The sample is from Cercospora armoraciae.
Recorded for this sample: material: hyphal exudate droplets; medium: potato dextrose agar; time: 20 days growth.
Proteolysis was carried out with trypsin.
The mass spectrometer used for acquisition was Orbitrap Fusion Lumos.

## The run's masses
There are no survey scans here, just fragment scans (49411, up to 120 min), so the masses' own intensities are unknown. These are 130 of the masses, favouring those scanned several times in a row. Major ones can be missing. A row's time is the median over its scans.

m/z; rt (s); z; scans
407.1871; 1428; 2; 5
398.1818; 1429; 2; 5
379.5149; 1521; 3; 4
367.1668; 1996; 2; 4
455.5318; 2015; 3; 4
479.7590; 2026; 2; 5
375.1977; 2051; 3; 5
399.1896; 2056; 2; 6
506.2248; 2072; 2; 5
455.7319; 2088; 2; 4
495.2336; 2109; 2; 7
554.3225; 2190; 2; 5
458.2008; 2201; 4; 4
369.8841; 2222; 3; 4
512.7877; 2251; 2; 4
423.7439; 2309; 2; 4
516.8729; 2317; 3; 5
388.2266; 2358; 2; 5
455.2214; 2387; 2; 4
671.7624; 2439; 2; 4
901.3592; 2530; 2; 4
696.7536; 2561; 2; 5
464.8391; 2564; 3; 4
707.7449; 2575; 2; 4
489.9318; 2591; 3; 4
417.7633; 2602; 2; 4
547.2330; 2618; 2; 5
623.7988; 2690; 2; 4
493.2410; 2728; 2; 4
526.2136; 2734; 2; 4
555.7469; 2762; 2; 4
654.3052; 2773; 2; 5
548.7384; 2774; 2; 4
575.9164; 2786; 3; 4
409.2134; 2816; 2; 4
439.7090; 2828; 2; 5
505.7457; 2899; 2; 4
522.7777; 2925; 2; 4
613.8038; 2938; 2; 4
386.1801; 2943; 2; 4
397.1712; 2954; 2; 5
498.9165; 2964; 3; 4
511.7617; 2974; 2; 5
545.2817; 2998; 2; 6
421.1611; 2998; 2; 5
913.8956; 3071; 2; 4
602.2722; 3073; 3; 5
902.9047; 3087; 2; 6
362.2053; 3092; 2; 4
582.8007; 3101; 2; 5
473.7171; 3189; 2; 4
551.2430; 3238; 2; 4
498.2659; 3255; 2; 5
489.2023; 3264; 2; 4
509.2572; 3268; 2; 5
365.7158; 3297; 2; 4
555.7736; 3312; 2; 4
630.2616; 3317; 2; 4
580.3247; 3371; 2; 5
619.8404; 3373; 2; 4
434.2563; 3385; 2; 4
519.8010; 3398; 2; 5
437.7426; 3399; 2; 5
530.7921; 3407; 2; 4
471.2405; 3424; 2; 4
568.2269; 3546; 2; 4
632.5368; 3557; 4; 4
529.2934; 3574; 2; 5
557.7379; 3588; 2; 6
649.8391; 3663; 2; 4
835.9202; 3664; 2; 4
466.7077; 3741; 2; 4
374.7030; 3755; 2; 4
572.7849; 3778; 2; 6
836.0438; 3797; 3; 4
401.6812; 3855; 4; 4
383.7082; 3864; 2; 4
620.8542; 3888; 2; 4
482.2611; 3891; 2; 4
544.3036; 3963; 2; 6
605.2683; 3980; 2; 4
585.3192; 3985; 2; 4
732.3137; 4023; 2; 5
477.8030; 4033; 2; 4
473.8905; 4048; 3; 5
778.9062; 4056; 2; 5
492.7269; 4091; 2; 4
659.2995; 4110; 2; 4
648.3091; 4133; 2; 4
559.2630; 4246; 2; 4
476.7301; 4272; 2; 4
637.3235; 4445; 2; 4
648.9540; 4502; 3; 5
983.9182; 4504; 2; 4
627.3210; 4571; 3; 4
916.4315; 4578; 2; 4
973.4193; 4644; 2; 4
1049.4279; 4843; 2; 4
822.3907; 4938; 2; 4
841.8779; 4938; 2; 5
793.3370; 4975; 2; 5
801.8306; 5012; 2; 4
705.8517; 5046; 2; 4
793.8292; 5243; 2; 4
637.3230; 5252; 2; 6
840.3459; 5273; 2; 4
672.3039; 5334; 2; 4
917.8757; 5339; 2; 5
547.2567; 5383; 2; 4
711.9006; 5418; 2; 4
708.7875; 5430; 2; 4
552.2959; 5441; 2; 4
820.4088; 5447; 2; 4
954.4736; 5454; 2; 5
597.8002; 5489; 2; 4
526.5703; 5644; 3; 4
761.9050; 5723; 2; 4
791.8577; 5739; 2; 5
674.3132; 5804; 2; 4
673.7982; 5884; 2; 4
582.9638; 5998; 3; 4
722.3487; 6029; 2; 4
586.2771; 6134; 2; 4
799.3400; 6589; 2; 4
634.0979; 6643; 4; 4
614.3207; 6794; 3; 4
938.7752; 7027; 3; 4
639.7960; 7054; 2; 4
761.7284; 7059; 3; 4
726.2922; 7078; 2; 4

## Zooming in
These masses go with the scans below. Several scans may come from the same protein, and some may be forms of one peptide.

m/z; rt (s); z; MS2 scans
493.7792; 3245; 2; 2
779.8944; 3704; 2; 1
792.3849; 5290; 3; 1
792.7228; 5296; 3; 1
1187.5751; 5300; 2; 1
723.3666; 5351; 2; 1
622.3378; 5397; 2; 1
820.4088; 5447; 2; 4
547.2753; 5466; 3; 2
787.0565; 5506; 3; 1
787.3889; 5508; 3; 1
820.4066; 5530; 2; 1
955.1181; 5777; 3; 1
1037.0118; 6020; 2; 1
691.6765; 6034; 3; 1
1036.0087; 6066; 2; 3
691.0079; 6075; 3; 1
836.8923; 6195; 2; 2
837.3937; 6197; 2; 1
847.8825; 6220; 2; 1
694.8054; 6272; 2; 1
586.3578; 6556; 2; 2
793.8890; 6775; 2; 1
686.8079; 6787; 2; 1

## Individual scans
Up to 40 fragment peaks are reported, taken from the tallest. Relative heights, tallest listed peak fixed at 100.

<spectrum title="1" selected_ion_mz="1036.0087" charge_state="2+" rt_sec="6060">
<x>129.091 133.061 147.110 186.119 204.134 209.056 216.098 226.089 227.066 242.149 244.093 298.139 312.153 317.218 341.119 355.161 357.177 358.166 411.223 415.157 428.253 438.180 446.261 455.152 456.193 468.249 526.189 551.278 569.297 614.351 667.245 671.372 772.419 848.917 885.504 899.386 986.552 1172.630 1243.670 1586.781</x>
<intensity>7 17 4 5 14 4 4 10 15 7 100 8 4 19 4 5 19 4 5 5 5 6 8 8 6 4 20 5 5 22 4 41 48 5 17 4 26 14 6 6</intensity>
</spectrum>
Putative IDs:
#1 DQIQN[Deamidated]GGNAWTITGPAELGK (fairly high)
#2 DQIQNGGN[Deamidated]AWTITGPAELGK (very low)
Protein: Ecp2 effector protein-like domain-containing protein (CKM354_001299200, A0A9P3L3B3, Cercospora kikuchii)
Fragment annotation (first sequence):
mz,ion
204.134,y2
317.218,y3
446.261,y4
614.351,y6
671.372,y7
772.419,y8
885.504,y9
986.552,y10
1172.630,y11
1243.670,y12
1586.781,y16
244.093,b2
357.177,b3
899.386,b9
428.253,y4-H2O
848.917,y17-H2O++
227.066,b2-NH3
216.098,a2
242.149,int QI
298.139,int PAE
355.161,int GPAE
411.223,int PAEL
468.249,int PAELG

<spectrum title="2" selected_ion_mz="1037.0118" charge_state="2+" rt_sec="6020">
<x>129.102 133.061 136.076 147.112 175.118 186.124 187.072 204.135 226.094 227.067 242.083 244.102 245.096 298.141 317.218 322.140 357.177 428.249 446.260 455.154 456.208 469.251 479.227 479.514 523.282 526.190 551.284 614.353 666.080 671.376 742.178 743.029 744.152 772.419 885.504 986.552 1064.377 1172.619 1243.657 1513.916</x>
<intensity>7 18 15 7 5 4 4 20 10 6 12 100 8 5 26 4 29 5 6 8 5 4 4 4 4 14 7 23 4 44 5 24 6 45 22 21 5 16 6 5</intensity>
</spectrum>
Putative IDs:
#1 DQIQN[Deamidated]GGNAWTITGPAELGK as its M+2 isotope (medium)
#2 DQIQNGGN[Deamidated]AWTITGPAELGK as its M+2 isotope (very low)
Protein: Ecp2 effector protein-like domain-containing protein (CKM354_001299200, A0A9P3L3B3, Cercospora kikuchii)
Fragment annotation (first sequence):
mz,ion
147.112,y1
204.135,y2
317.218,y3
446.260,y4
614.353,y6
671.376,y7
772.419,y8
885.504,y9
986.552,y10
1172.619,y11
1243.657,y12
357.177,b3
129.102,y1-H2O
186.124,y2-H2O
428.249,y4-H2O
227.067,b2-NH3
298.141,int PAE

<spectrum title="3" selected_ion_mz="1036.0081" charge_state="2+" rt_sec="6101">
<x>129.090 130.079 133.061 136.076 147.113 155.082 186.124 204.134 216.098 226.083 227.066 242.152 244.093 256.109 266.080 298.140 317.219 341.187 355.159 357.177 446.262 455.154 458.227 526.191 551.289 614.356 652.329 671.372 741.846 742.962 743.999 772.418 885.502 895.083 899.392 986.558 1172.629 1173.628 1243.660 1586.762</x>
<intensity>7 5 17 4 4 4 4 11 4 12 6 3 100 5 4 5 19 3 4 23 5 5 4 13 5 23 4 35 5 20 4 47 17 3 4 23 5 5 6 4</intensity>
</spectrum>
The same precursor as scan 1. Recurring here: that scan's y6, y7, y8, y9, y10, y11, y12 and y16.
Putative IDs:
#1 DQIQN[Deamidated]GGNAWTITGPAELGK (medium)
#2 DQIQNGGN[Deamidated]AWTITGPAELGK (very low)
Protein: Ecp2 effector protein-like domain-containing protein (CKM354_001299200, A0A9P3L3B3, Cercospora kikuchii)
Fragment annotation (first sequence):
mz,ion
147.113,y1
204.134,y2
317.219,y3
446.262,y4
614.356,y6
671.372,y7
772.418,y8
885.502,y9
986.558,y10
1172.629,y11
1243.660,y12
1586.762,y16
244.093,b2
357.177,b3
899.392,b9
186.124,y2-H2O
226.083,b2-H2O
227.066,b2-NH3
216.098,a2
155.082,int GP
242.152,int QI
298.140,int PAE
355.159,int GPAE
1173.628,y11 isotope

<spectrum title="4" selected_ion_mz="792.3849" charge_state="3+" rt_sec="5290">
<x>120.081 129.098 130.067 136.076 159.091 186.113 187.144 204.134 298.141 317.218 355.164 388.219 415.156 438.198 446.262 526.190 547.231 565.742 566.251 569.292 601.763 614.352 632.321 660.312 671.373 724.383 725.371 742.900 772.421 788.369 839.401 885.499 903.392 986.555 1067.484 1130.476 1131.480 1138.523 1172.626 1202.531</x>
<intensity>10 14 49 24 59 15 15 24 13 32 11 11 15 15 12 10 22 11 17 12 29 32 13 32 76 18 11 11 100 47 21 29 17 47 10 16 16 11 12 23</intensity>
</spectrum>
Putative IDs:
#1 M[Oxidation]RDQIQN[Deamidated]GGNAWTITGPAELGK as its M+1 isotope (fairly high)
Protein: Ecp2 effector protein-like domain-containing protein (CKM354_001299200, A0A9P3L3B3, Cercospora kikuchii)
Fragment annotation:
mz,ion
204.134,y2
317.218,y3
446.262,y4
614.352,y6
671.373,y7
772.421,y8
885.499,y9
986.555,y10
1172.626,y11
547.231,b4
660.312,b5
788.369,b6
903.392,b7
1131.480,b10
566.251,b10++
1202.531,b11
601.763,b11++
839.401,b7-CH4SO
1067.484,b10-CH4SO
1138.523,b11-CH4SO
632.321,a5
298.141,int PAE
355.164,int GPAE
159.091,imm(W)

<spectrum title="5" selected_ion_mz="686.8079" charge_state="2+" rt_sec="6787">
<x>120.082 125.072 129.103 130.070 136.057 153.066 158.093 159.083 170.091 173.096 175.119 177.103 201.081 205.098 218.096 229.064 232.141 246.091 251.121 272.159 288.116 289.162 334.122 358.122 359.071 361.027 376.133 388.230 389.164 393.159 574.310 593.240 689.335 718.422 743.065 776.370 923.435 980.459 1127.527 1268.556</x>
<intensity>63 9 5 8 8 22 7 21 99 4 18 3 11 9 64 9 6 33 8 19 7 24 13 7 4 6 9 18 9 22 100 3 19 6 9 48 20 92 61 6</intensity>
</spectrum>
Putative IDs:
#1 NMFGFSDWVGGR (high)
Protein: Glucose-6-phosphate isomerase (CKM354_000692200, A0A9P3CQ39, Cercospora kikuchii)
Fragment annotation:
mz,ion
175.119,y1
232.141,y2
289.162,y3
388.230,y4
574.310,y5
689.335,y6
776.370,y7
923.435,y8
980.459,y9
1127.527,y10
246.091,b2
393.159,b3
158.093,y1-NH3
229.064,b2-NH3
376.133,b3-NH3
218.096,a2
177.103,int FG-CO
205.098,int FG
120.082,imm(F)

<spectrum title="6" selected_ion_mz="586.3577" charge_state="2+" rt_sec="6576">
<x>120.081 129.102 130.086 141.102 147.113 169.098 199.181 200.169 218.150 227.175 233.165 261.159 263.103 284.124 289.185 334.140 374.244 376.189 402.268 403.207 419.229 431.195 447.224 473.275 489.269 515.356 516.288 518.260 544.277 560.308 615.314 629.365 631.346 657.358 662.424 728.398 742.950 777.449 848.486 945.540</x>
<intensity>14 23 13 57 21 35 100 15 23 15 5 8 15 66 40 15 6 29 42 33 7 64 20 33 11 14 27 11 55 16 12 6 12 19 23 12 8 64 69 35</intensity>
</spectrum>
Putative IDs:
#1 LIPADFIIAAK (high)
Protein: Glucose-6-phosphate isomerase (CKM354_000692200, A0A9P3CQ39, Cercospora kikuchii)
Fragment annotation:
mz,ion
147.113,y1
218.150,y2
289.185,y3
402.268,y4
515.356,y5
662.424,y6
777.449,y7
848.486,y8
945.540,y9
473.275,y9++
227.175,b2
657.358,b6
129.102,y1-H2O
130.086,y1-NH3
199.181,a2
629.365,a6
141.102,int PA-CO
169.098,int PA
233.165,int FI-CO
261.159,int FI
263.103,int DF
284.124,int PAD
334.140,int ADF
374.244,int FII
376.189,int DFI
431.195,int PADF
447.224,int ADFI
489.269,int DFII
544.277,int PADFI
120.081,imm(F)

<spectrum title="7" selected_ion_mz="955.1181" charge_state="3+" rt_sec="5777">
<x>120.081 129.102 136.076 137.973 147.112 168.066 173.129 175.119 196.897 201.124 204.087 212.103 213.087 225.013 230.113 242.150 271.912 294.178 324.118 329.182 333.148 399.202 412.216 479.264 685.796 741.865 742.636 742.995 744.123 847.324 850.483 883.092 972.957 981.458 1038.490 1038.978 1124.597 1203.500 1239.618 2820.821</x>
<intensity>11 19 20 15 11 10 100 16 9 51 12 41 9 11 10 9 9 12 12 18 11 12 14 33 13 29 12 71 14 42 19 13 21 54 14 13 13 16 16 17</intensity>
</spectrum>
Putative IDs:
#1 SIQTELDNPGESSQHDSSTSGLINAFK as its M+1 isotope (fairly high)
Protein: Glucose-6-phosphate isomerase (CKM354_000692200, A0A9P3CQ39, Cercospora kikuchii)
Fragment annotation:
mz,ion
147.112,y1
294.178,y2
479.264,y4
1124.597,y11
1239.618,y12
981.458,y19++
1038.490,y20++
201.124,b2
329.182,b3
129.102,y1-H2O
972.957,y19-NH3++
412.216,b4-H2O
173.129,a2
212.103,int NP
230.113,int QT
242.150,int IQ
120.081,imm(F)

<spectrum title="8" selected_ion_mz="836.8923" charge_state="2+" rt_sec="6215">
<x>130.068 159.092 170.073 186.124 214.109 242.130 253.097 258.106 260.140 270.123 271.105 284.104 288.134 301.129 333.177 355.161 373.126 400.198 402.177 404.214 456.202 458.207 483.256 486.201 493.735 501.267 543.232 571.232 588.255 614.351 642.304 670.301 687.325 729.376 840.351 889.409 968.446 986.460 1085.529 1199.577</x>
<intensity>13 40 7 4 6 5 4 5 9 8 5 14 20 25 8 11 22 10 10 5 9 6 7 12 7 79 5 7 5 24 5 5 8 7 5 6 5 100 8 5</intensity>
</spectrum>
Putative IDs:
#1 WTWNVPC[Carbamidomethyl]DLPAGEK (high)
Protein: Yeast cell wall synthesis Kre9/Knh1-like N-terminal domain-containing protein (CKM354_001092600, A0A9P3CS79, Cercospora kikuchii)
Fragment annotation:
mz,ion
333.177,y3
404.214,y4
501.267,y5
614.351,y6
729.376,y7
889.409,y8
986.460,y9
493.735,y9++
1085.529,y10
1199.577,y11
288.134,b2
588.255,b4
687.325,b5
483.256,y5-H2O
968.446,y9-H2O
270.123,b2-H2O
456.202,b3-H2O
571.232,b4-NH3
670.301,b5-NH3
260.140,a2
258.106,int AGE
301.129,int WN
355.161,int PAGE
400.198,int WNV
402.177,int TWN
486.201,int PC[Carbamidomethyl]DL
159.092,imm(W)

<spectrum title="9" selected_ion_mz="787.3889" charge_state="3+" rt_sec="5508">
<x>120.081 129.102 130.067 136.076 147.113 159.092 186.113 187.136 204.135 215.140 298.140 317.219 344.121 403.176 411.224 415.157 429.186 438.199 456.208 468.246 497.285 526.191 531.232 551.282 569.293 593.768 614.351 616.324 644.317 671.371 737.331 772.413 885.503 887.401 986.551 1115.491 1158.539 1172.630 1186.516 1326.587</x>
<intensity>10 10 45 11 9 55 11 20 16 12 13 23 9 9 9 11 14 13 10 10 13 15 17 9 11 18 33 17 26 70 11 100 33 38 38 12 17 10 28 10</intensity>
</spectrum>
Putative IDs:
#1 MRDQIQN[Deamidated]GGNAWTITGPAELGK as its M+2 isotope (fairly high)
Protein: Ecp2 effector protein-like domain-containing protein (CKM354_001299200, A0A9P3L3B3, Cercospora kikuchii)
Fragment annotation:
mz,ion
147.113,y1
204.135,y2
317.219,y3
614.351,y6
671.371,y7
772.413,y8
885.503,y9
986.551,y10
1172.630,y11
403.176,b3
531.232,b4
644.317,b5
887.401,b7
1115.491,b10
1186.516,b11
593.768,b11++
737.331,b13++
129.102,y1-H2O
616.324,a5
215.140,int TI
298.140,int PAE
344.121,int N[Deamidated]GGN
411.224,int PAEL
429.186,int GNAW
468.246,int PAELG
159.092,imm(W)

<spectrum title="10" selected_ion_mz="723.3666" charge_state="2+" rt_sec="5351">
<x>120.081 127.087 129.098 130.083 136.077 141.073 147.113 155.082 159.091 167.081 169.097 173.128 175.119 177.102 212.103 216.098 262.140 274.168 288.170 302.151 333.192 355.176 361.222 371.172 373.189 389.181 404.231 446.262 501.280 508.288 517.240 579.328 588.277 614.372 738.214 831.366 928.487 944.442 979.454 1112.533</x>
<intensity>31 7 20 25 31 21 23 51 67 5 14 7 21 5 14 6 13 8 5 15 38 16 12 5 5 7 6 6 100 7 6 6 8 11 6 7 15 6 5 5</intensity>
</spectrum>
Putative IDs:
#1 PGFSQANELPAWK as its M+1 isotope (high)
Protein: Glucose-6-phosphate isomerase (CKM354_000692200, A0A9P3CQ39, Cercospora kikuchii)
Fragment annotation:
mz,ion
147.113,y1
333.192,y2
404.231,y3
501.280,y4
614.372,y5
928.487,y8
155.082,b2
302.151,b3
389.181,b4
517.240,b5
588.277,b6
831.366,b8
944.442,b9
1112.533,b11
371.172,b4-H2O
127.087,a2
169.097,int PA
216.098,int SQ
355.176,int PAW
120.081,imm(F)
159.091,imm(W)

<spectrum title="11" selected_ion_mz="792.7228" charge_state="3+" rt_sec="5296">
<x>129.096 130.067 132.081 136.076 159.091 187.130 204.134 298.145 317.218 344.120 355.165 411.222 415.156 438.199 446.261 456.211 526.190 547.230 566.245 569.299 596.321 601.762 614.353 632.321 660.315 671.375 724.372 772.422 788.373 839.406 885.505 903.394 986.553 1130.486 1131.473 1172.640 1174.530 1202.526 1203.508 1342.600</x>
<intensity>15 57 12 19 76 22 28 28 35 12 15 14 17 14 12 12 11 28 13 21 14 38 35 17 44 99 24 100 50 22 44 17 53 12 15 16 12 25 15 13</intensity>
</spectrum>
Putative IDs:
#1 M[Oxidation]RDQIQN[Deamidated]GGNAWTITGPAELGK as its M+2 isotope (fairly high)
Protein: Ecp2 effector protein-like domain-containing protein (CKM354_001299200, A0A9P3L3B3, Cercospora kikuchii)
Fragment annotation:
mz,ion
204.134,y2
317.218,y3
446.261,y4
614.353,y6
671.375,y7
772.422,y8
885.505,y9
986.553,y10
1172.640,y11
547.230,b4
660.315,b5
788.373,b6
903.394,b7
1131.473,b10
566.245,b10++
1202.526,b11
601.762,b11++
724.372,b6-CH4SO
839.406,b7-CH4SO
632.321,a5
1174.530,a11
344.120,int N[Deamidated]GGN
411.222,int PAEL
159.091,imm(W)

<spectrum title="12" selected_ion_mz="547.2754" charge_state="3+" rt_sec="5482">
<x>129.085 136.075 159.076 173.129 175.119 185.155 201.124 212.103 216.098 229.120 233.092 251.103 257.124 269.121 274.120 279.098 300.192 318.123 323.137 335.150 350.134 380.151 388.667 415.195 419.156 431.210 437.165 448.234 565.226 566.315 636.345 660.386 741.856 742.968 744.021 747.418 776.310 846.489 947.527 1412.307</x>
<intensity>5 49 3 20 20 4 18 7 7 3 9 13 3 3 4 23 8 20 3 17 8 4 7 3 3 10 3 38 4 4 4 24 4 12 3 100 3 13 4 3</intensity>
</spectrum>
Putative IDs:
#1 YDASQQTVSLVLC[Carbamidomethyl]R (high)
Protein: Yeast cell wall synthesis Kre9/Knh1-like N-terminal domain-containing protein (CKM354_001092600, A0A9P3CS79, Cercospora kikuchii)
Fragment annotation:
mz,ion
175.119,y1
335.150,y2
448.234,y3
660.386,y5
747.418,y6
846.489,y7
947.527,y8
279.098,b2
350.134,b3
437.165,b4
565.226,b5
318.123,y2-NH3
431.210,y3-NH3
419.156,b4-H2O
251.103,a2
159.076,int AS
173.129,int TV-CO
201.124,int TV
216.098,int SQ
257.124,int QQ
274.120,int LC[Carbamidomethyl]
300.192,int VSL
415.195,int ASQQ
136.075,imm(Y)

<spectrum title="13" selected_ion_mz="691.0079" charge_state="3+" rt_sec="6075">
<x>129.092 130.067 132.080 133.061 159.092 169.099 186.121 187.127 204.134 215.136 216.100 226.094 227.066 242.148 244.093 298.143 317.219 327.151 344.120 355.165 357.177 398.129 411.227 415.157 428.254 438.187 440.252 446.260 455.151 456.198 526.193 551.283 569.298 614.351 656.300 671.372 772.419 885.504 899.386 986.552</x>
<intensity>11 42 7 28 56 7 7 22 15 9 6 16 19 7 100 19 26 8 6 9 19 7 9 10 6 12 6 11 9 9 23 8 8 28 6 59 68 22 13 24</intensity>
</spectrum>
Putative IDs:
#1 DQIQNGGN[Deamidated]AWTITGPAELGK (low)
#2 DQIQN[Deamidated]GGNAWTITGPAELGK (low)
Protein: Ecp2 effector protein-like domain-containing protein (CKM354_001299200, A0A9P3L3B3, Cercospora kikuchii)
Fragment annotation (first sequence):
mz,ion
204.134,y2
317.219,y3
446.260,y4
614.351,y6
671.372,y7
772.419,y8
885.504,y9
986.552,y10
244.093,b2
357.177,b3
656.300,b6
899.386,b9
428.254,y4-H2O
227.066,b2-NH3
216.100,a2
242.148,int QI
344.120,int NGGN[Deamidated]
411.227,int PAEL
159.092,imm(W)

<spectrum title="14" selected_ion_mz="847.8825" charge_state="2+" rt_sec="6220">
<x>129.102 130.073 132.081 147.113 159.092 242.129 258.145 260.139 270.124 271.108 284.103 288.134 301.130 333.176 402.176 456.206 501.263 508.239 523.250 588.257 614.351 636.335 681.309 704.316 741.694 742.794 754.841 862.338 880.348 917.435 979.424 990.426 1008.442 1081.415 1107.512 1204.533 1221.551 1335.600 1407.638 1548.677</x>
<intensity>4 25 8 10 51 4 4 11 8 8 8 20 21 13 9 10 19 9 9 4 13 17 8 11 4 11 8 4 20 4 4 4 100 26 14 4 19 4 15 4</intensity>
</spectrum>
Against scan 8, the neutral mass is about 21.98 Da heavier. The peaks in common include scan 8's b2, b4, y3, y5 and y6. Shifted by that mass: that scan's y9 to 1008.442, y10 to 1107.512, y11 to 1221.551.
Putative IDs:
#1 WTWNVPC[Carbamidomethyl]DLPAGEK and a sodium ion in place of a proton (+21.982 Da), position not fixed by the fragments (fairly high)
Protein: Yeast cell wall synthesis Kre9/Knh1-like N-terminal domain-containing protein (CKM354_001092600, A0A9P3CS79, Cercospora kikuchii)
Fragment annotation:
mz,ion
147.113,y1
333.176,y3
501.263,y5
614.351,y6
1008.442,y9
1107.512,y10
1221.551,y11
1407.638,y12
704.316,y12++
754.841,y13++
288.134,b2
588.257,b4
1081.415,b8
129.102,y1-H2O
258.145,y2-H2O
990.426,y9-H2O
1204.533,y11-NH3
270.124,b2-H2O
260.139,a2
301.130,int WN
402.176,int TWN
159.092,imm(W)

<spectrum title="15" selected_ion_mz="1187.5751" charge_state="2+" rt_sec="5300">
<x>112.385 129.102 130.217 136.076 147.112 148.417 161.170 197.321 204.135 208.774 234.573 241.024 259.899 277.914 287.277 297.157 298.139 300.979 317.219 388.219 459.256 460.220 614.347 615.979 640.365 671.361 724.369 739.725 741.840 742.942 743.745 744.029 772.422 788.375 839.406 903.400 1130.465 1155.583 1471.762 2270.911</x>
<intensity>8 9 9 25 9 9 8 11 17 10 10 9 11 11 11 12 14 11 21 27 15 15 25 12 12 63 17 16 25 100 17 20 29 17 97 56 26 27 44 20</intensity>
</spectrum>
Relative to scan 1, the neutral mass is about 303.13 Da heavier. Recurring here: scan 1's y2, y3, y6, y7 and y8.
Putative IDs:
#1 M[Oxidation]RDQIQN[Deamidated]GGNAWTITGPAELGK (fairly high)
Protein: Ecp2 effector protein-like domain-containing protein (CKM354_001299200, A0A9P3L3B3, Cercospora kikuchii)
Fragment annotation:
mz,ion
147.112,y1
204.135,y2
317.219,y3
614.347,y6
671.361,y7
772.422,y8
1471.762,y15
788.375,b6
903.400,b7
129.102,y1-H2O
839.406,b7-CH4SO
1155.583,p-CH4SO++
298.139,int PAE

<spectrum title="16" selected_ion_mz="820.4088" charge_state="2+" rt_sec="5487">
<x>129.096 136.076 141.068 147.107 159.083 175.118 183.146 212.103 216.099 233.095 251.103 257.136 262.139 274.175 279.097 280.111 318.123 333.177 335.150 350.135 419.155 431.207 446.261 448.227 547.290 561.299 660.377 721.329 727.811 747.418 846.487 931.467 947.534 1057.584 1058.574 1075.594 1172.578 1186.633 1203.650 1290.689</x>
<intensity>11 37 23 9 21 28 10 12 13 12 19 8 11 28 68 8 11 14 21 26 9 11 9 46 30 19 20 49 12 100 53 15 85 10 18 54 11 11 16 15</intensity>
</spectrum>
Same neutral mass as scan 12, at another charge and at about the same time. The peaks in common include that scan's b2, b3, y1, y2, y6, y7 and y8.
Putative IDs:
#1 YDASQQTVSLVLC[Carbamidomethyl]R (high)
Protein: Yeast cell wall synthesis Kre9/Knh1-like N-terminal domain-containing protein (CKM354_001092600, A0A9P3CS79, Cercospora kikuchii)
Fragment annotation:
mz,ion
175.118,y1
335.150,y2
747.418,y6
846.487,y7
947.534,y8
1075.594,y9
1203.650,y10
1290.689,y11
279.097,b2
350.135,b3
318.123,y2-NH3
431.207,y3-NH3
1057.584,y9-H2O
1058.574,y9-NH3
1186.633,y10-NH3
419.155,b4-H2O
251.103,a2
216.099,int SQ
136.076,imm(Y)

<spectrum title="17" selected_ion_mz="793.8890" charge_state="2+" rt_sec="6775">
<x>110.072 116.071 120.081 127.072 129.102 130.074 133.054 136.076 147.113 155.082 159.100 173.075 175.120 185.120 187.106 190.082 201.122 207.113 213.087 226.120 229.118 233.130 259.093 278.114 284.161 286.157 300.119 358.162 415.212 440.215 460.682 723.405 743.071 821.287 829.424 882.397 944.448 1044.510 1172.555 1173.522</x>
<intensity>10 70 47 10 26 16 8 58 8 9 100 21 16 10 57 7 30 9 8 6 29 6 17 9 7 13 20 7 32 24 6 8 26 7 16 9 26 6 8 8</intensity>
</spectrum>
Putative IDs:
#1 SVVEEVN[Deamidated]SVLDHMK (medium)
Protein: Glucose-6-phosphate isomerase (CKM354_000692200, A0A9P3CQ39, Cercospora kikuchii), if the peptide is right
Fragment annotation:
mz,ion
147.113,y1
829.424,y7
187.106,b2
415.212,b4
944.448,b9
1172.555,b11
129.102,y1-H2O
110.072,imm(H)

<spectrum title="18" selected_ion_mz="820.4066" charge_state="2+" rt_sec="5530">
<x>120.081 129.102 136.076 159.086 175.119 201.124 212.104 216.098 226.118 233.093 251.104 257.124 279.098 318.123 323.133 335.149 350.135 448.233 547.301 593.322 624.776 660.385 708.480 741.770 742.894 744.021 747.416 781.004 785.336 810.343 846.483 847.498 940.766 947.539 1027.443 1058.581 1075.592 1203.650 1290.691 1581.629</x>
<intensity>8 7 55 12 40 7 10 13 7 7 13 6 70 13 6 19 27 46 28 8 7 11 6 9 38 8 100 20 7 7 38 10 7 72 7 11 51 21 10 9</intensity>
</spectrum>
Same precursor as scan 16. Recurring here: scan 16's y1, y2, y6, y7, y8, y9, y10 and y11.
Putative IDs:
#1 YDASQQTVSLVLC[Carbamidomethyl]R (high)
Protein: Yeast cell wall synthesis Kre9/Knh1-like N-terminal domain-containing protein (CKM354_001092600, A0A9P3CS79, Cercospora kikuchii)
Fragment annotation:
mz,ion
175.119,y1
335.149,y2
448.233,y3
547.301,y4
660.385,y5
747.416,y6
846.483,y7
947.539,y8
1075.592,y9
1203.650,y10
1290.691,y11
279.098,b2
350.135,b3
318.123,y2-NH3
593.322,y10-H2O++
251.104,a2
201.124,int TV
216.098,int SQ
257.124,int QQ
136.076,imm(Y)

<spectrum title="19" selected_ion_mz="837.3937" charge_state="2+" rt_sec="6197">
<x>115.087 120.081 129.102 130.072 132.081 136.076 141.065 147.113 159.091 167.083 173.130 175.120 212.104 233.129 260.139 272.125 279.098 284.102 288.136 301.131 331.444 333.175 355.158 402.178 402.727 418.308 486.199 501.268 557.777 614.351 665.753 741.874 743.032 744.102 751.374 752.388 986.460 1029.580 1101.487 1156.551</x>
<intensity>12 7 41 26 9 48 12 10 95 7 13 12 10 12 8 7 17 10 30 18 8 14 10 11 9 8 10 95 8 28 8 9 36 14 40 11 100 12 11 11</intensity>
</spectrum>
Putative IDs:
#1 WTWNVPC[Carbamidomethyl]DLPAGEK as its M+1 isotope (fairly high)
Protein: Yeast cell wall synthesis Kre9/Knh1-like N-terminal domain-containing protein (CKM354_001092600, A0A9P3CS79, Cercospora kikuchii)
Fragment annotation:
mz,ion
147.113,y1
333.175,y3
501.268,y5
614.351,y6
986.460,y9
288.136,b2
129.102,y1-H2O
260.139,a2
301.131,int WN
402.178,int TWN
486.199,int PC[Carbamidomethyl]DL
159.091,imm(W)

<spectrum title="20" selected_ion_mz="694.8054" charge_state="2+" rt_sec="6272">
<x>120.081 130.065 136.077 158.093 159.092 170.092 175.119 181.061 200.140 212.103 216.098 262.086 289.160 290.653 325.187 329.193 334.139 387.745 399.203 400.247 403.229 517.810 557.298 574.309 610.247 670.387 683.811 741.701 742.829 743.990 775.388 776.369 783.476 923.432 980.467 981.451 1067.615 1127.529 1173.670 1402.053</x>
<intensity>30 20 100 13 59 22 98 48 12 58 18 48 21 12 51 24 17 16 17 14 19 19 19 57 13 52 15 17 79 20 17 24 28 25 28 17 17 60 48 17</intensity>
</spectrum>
Against scan 5, the neutral mass is about 15.99 Da heavier. The peaks in common include that scan's y1, y3, y5, y7, y8, y9 and y10. Shifted by that mass: that scan's b2 to 262.086.
Putative IDs:
#1 NM[Oxidation]FGFSDWVGGR (high)
Protein: Glucose-6-phosphate isomerase (CKM354_000692200, A0A9P3CQ39, Cercospora kikuchii)
Fragment annotation:
mz,ion
175.119,y1
289.160,y3
574.309,y5
776.369,y7
923.432,y8
980.467,y9
1127.529,y10
262.086,b2
158.093,y1-NH3
120.081,imm(F)
159.092,imm(W)

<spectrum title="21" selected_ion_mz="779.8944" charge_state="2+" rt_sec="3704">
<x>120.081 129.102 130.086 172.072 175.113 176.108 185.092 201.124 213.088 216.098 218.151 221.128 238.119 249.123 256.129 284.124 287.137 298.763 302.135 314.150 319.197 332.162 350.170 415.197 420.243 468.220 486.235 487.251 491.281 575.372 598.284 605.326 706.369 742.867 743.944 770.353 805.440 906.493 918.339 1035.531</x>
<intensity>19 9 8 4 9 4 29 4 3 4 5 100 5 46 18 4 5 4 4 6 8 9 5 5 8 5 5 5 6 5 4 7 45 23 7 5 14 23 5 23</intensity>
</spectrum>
Putative IDs:
#1 TFTTAETVTNATTAK as its M+2 isotope (high)
Protein: Glucose-6-phosphate isomerase (CKM354_000692200, A0A9P3CQ39, Cercospora kikuchii)
Fragment annotation:
mz,ion
218.151,y2
319.197,y3
420.243,y4
491.281,y5
605.326,y6
706.369,y7
805.440,y8
906.493,y9
1035.531,y10
249.123,b2
350.170,b3
129.102,y1-H2O
130.086,y1-NH3
201.124,y2-NH3
332.162,b3-H2O
221.128,a2
216.098,int TN
284.124,int TAE-H2O
287.137,int TNA
302.135,int TAE
120.081,imm(F)

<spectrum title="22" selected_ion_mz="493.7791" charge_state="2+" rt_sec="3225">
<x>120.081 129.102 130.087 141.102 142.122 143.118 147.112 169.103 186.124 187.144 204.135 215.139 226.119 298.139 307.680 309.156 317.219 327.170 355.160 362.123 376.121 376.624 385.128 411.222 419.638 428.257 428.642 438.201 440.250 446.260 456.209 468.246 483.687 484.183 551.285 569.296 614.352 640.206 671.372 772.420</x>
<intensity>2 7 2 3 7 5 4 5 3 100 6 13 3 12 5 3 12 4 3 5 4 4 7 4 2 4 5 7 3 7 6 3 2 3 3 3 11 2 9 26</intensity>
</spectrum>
Relative to scan 1, this peptide measures about 1084.46 Da lighter. The peaks in common include that scan's y2, y3, y4, y6, y7 and y8.
Putative IDs:
#1 TITGPAELGK (high)
Protein: Ecp2 effector protein-like domain-containing protein (CKM354_001299200, A0A9P3L3B3, Cercospora kikuchii)
Fragment annotation:
mz,ion
147.112,y1
204.135,y2
317.219,y3
446.260,y4
614.352,y6
307.680,y6++
671.372,y7
772.420,y8
215.139,b2
129.102,y1-H2O
130.087,y1-NH3
186.124,y2-H2O
187.144,a2
226.119,int GPA
298.139,int PAE
355.160,int GPAE
411.222,int PAEL
468.246,int PAELG

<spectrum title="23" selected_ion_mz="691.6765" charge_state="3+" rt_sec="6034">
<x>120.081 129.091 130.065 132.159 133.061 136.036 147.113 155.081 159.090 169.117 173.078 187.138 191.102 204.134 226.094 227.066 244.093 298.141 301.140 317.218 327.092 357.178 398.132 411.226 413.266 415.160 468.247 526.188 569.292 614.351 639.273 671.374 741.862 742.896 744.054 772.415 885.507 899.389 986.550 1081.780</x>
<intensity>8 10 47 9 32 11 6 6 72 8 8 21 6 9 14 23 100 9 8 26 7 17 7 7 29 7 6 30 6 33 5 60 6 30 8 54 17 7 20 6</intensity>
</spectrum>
Putative IDs:
#1 DQIQN[Deamidated]GGNAWTITGPAELGK as its M+2 isotope (medium)
#2 DQIQNGGN[Deamidated]AWTITGPAELGK as its M+2 isotope (very low)
Protein: Ecp2 effector protein-like domain-containing protein (CKM354_001299200, A0A9P3L3B3, Cercospora kikuchii)
Fragment annotation (first sequence):
mz,ion
147.113,y1
204.134,y2
317.218,y3
614.351,y6
671.374,y7
772.415,y8
885.507,y9
986.550,y10
244.093,b2
357.178,b3
899.389,b9
227.066,b2-NH3
639.273,b6-H2O
155.081,int GP
298.141,int PAE
411.226,int PAEL
468.247,int PAELG
159.090,imm(W)

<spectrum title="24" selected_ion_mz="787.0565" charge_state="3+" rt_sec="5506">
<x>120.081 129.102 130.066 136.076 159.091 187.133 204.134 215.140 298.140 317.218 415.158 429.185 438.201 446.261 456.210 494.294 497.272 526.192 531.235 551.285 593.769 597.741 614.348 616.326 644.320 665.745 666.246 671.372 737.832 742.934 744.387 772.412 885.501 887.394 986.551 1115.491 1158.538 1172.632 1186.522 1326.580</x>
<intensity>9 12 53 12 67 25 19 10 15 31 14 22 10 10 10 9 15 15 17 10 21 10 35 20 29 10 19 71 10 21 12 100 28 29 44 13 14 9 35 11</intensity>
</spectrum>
Putative IDs:
#1 MRDQIQN[Deamidated]GGNAWTITGPAELGK as its M+1 isotope (fairly high)
Protein: Ecp2 effector protein-like domain-containing protein (CKM354_001299200, A0A9P3L3B3, Cercospora kikuchii)
Fragment annotation:
mz,ion
204.134,y2
317.218,y3
446.261,y4
614.348,y6
671.372,y7
772.412,y8
885.501,y9
986.551,y10
1172.632,y11
531.235,b4
644.320,b5
1115.491,b10
1186.522,b11
593.769,b11++
129.102,y1-H2O
616.326,a5
1158.538,a11
215.140,int TI
298.140,int PAE
159.091,imm(W)

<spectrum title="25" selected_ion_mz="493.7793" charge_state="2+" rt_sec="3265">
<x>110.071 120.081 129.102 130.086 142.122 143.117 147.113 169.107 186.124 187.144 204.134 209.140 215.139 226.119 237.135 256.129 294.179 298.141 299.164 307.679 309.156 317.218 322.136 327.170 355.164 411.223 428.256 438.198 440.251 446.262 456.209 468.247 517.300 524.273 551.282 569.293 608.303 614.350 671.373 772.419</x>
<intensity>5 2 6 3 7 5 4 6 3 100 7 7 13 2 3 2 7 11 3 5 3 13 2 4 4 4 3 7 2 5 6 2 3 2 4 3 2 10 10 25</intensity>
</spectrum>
Same precursor as scan 22. The peaks in common include that scan's y1, y2, y3, y4, y6, y6++, y7 and y8.
Putative IDs:
#1 TITGPAELGK (high)
Protein: Ecp2 effector protein-like domain-containing protein (CKM354_001299200, A0A9P3L3B3, Cercospora kikuchii)
Fragment annotation:
mz,ion
147.113,y1
204.134,y2
317.218,y3
446.262,y4
517.300,y5
614.350,y6
307.679,y6++
671.373,y7
772.419,y8
215.139,b2
129.102,y1-H2O
130.086,y1-NH3
186.124,y2-H2O
299.164,y6-NH3++
187.144,a2
226.119,int GPA
256.129,int TGP
298.141,int PAE
355.164,int GPAE
411.223,int PAEL
468.247,int PAELG

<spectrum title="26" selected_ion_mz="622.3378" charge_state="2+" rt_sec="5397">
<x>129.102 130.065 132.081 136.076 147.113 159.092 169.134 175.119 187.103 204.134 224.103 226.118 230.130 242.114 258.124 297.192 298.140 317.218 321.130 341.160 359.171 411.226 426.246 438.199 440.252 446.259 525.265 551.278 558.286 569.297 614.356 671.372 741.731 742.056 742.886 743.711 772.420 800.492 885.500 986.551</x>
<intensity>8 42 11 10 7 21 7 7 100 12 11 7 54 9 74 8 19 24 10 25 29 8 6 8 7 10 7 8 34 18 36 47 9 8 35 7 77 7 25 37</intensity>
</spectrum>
Relative to scan 25, this peptide measures about 257.12 Da heavier. Recurring here: scan 25's y1, y2, y3, y4, y6, y7 and y8.
Putative IDs:
#1 AWTITGPAELGK (high)
Protein: Ecp2 effector protein-like domain-containing protein (CKM354_001299200, A0A9P3L3B3, Cercospora kikuchii)
Fragment annotation:
mz,ion
147.113,y1
204.134,y2
317.218,y3
446.259,y4
614.356,y6
671.372,y7
772.420,y8
885.500,y9
986.551,y10
258.124,b2
359.171,b3
129.102,y1-H2O
341.160,b3-H2O
230.130,a2
226.118,int GPA
298.140,int PAE
411.226,int PAEL
159.092,imm(W)

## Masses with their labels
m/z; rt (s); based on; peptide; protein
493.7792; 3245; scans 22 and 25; TITGPAELGK; Ecp2 effector protein-like domain-containing protein (A0A9P3L3B3)
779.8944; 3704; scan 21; TFTTAETVTNATTAK as its M+2 isotope; Glucose-6-phosphate isomerase (A0A9P3CQ39)
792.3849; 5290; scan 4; M[Oxidation]RDQIQN[Deamidated]GGNAWTITGPAELGK as its M+1 isotope; Ecp2 effector protein-like domain-containing protein (A0A9P3L3B3)
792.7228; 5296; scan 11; M[Oxidation]RDQIQN[Deamidated]GGNAWTITGPAELGK as its M+2 isotope; Ecp2 effector protein-like domain-containing protein (A0A9P3L3B3)
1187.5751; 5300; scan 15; M[Oxidation]RDQIQN[Deamidated]GGNAWTITGPAELGK; Ecp2 effector protein-like domain-containing protein (A0A9P3L3B3)
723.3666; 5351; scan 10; PGFSQANELPAWK as its M+1 isotope; Glucose-6-phosphate isomerase (A0A9P3CQ39)
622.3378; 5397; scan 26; AWTITGPAELGK; Ecp2 effector protein-like domain-containing protein (A0A9P3L3B3)
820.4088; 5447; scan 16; YDASQQTVSLVLC[Carbamidomethyl]R; Yeast cell wall synthesis Kre9/Knh1-like N-terminal domain-containing protein (A0A9P3CS79)
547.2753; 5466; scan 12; YDASQQTVSLVLC[Carbamidomethyl]R; Yeast cell wall synthesis Kre9/Knh1-like N-terminal domain-containing protein (A0A9P3CS79)
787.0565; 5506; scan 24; MRDQIQN[Deamidated]GGNAWTITGPAELGK as its M+1 isotope; Ecp2 effector protein-like domain-containing protein (A0A9P3L3B3)
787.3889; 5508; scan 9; MRDQIQN[Deamidated]GGNAWTITGPAELGK as its M+2 isotope; Ecp2 effector protein-like domain-containing protein (A0A9P3L3B3)
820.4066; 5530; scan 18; YDASQQTVSLVLC[Carbamidomethyl]R; Yeast cell wall synthesis Kre9/Knh1-like N-terminal domain-containing protein (A0A9P3CS79)
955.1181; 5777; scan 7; SIQTELDNPGESSQHDSSTSGLINAFK as its M+1 isotope; Glucose-6-phosphate isomerase (A0A9P3CQ39)
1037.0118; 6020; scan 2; DQIQN[Deamidated]GGNAWTITGPAELGK as its M+2 isotope (uncertain); Ecp2 effector protein-like domain-containing protein (A0A9P3L3B3)
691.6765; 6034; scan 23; DQIQN[Deamidated]GGNAWTITGPAELGK as its M+2 isotope (uncertain); Ecp2 effector protein-like domain-containing protein (A0A9P3L3B3)
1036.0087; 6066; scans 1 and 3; DQIQN[Deamidated]GGNAWTITGPAELGK (site uncertain); Ecp2 effector protein-like domain-containing protein (A0A9P3L3B3)
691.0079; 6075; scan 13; DQIQNGGN[Deamidated]AWTITGPAELGK (uncertain); Ecp2 effector protein-like domain-containing protein (A0A9P3L3B3)
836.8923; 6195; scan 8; WTWNVPC[Carbamidomethyl]DLPAGEK; Yeast cell wall synthesis Kre9/Knh1-like N-terminal domain-containing protein (A0A9P3CS79)
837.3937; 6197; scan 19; WTWNVPC[Carbamidomethyl]DLPAGEK as its M+1 isotope; Yeast cell wall synthesis Kre9/Knh1-like N-terminal domain-containing protein (A0A9P3CS79)
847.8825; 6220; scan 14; WTWNVPC[Carbamidomethyl]DLPAGEK + a sodium ion in place of a proton (+21.982 Da) (site open); Yeast cell wall synthesis Kre9/Knh1-like N-terminal domain-containing protein (A0A9P3CS79)
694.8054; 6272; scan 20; NM[Oxidation]FGFSDWVGGR; Glucose-6-phosphate isomerase (A0A9P3CQ39)
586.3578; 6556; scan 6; LIPADFIIAAK; Glucose-6-phosphate isomerase (A0A9P3CQ39)
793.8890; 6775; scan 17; SVVEEVN[Deamidated]SVLDHMK (uncertain); Glucose-6-phosphate isomerase (A0A9P3CQ39), if the peptide is right
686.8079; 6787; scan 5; NMFGFSDWVGGR; Glucose-6-phosphate isomerase (A0A9P3CQ39)

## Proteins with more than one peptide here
- Scans 1, 2, 3, 4, 9, 11, 13, 15, 22, 23, 24, 25 and 26: 4 peptides of Ecp2 effector protein-like domain-containing protein (CKM354_001299200, A0A9P3L3B3, Cercospora kikuchii). These scans cover residues 59-80 of its 166 residues.
- Scans 5, 6, 7, 10, 20 and 21: 5 peptides of Glucose-6-phosphate isomerase (CKM354_000692200, A0A9P3CQ39, Cercospora kikuchii). These scans cover residues 2-14, 217-231, 266-277, 405-415 and 520-546 of its 552 residues. Scan 17 may belong here too.
- Scans 8, 12, 14, 16, 18 and 19: 2 peptides of Yeast cell wall synthesis Kre9/Knh1-like N-terminal domain-containing protein (CKM354_001092600, A0A9P3CS79, Cercospora kikuchii). These scans cover residues 58-71 and 95-108 of its 141 residues.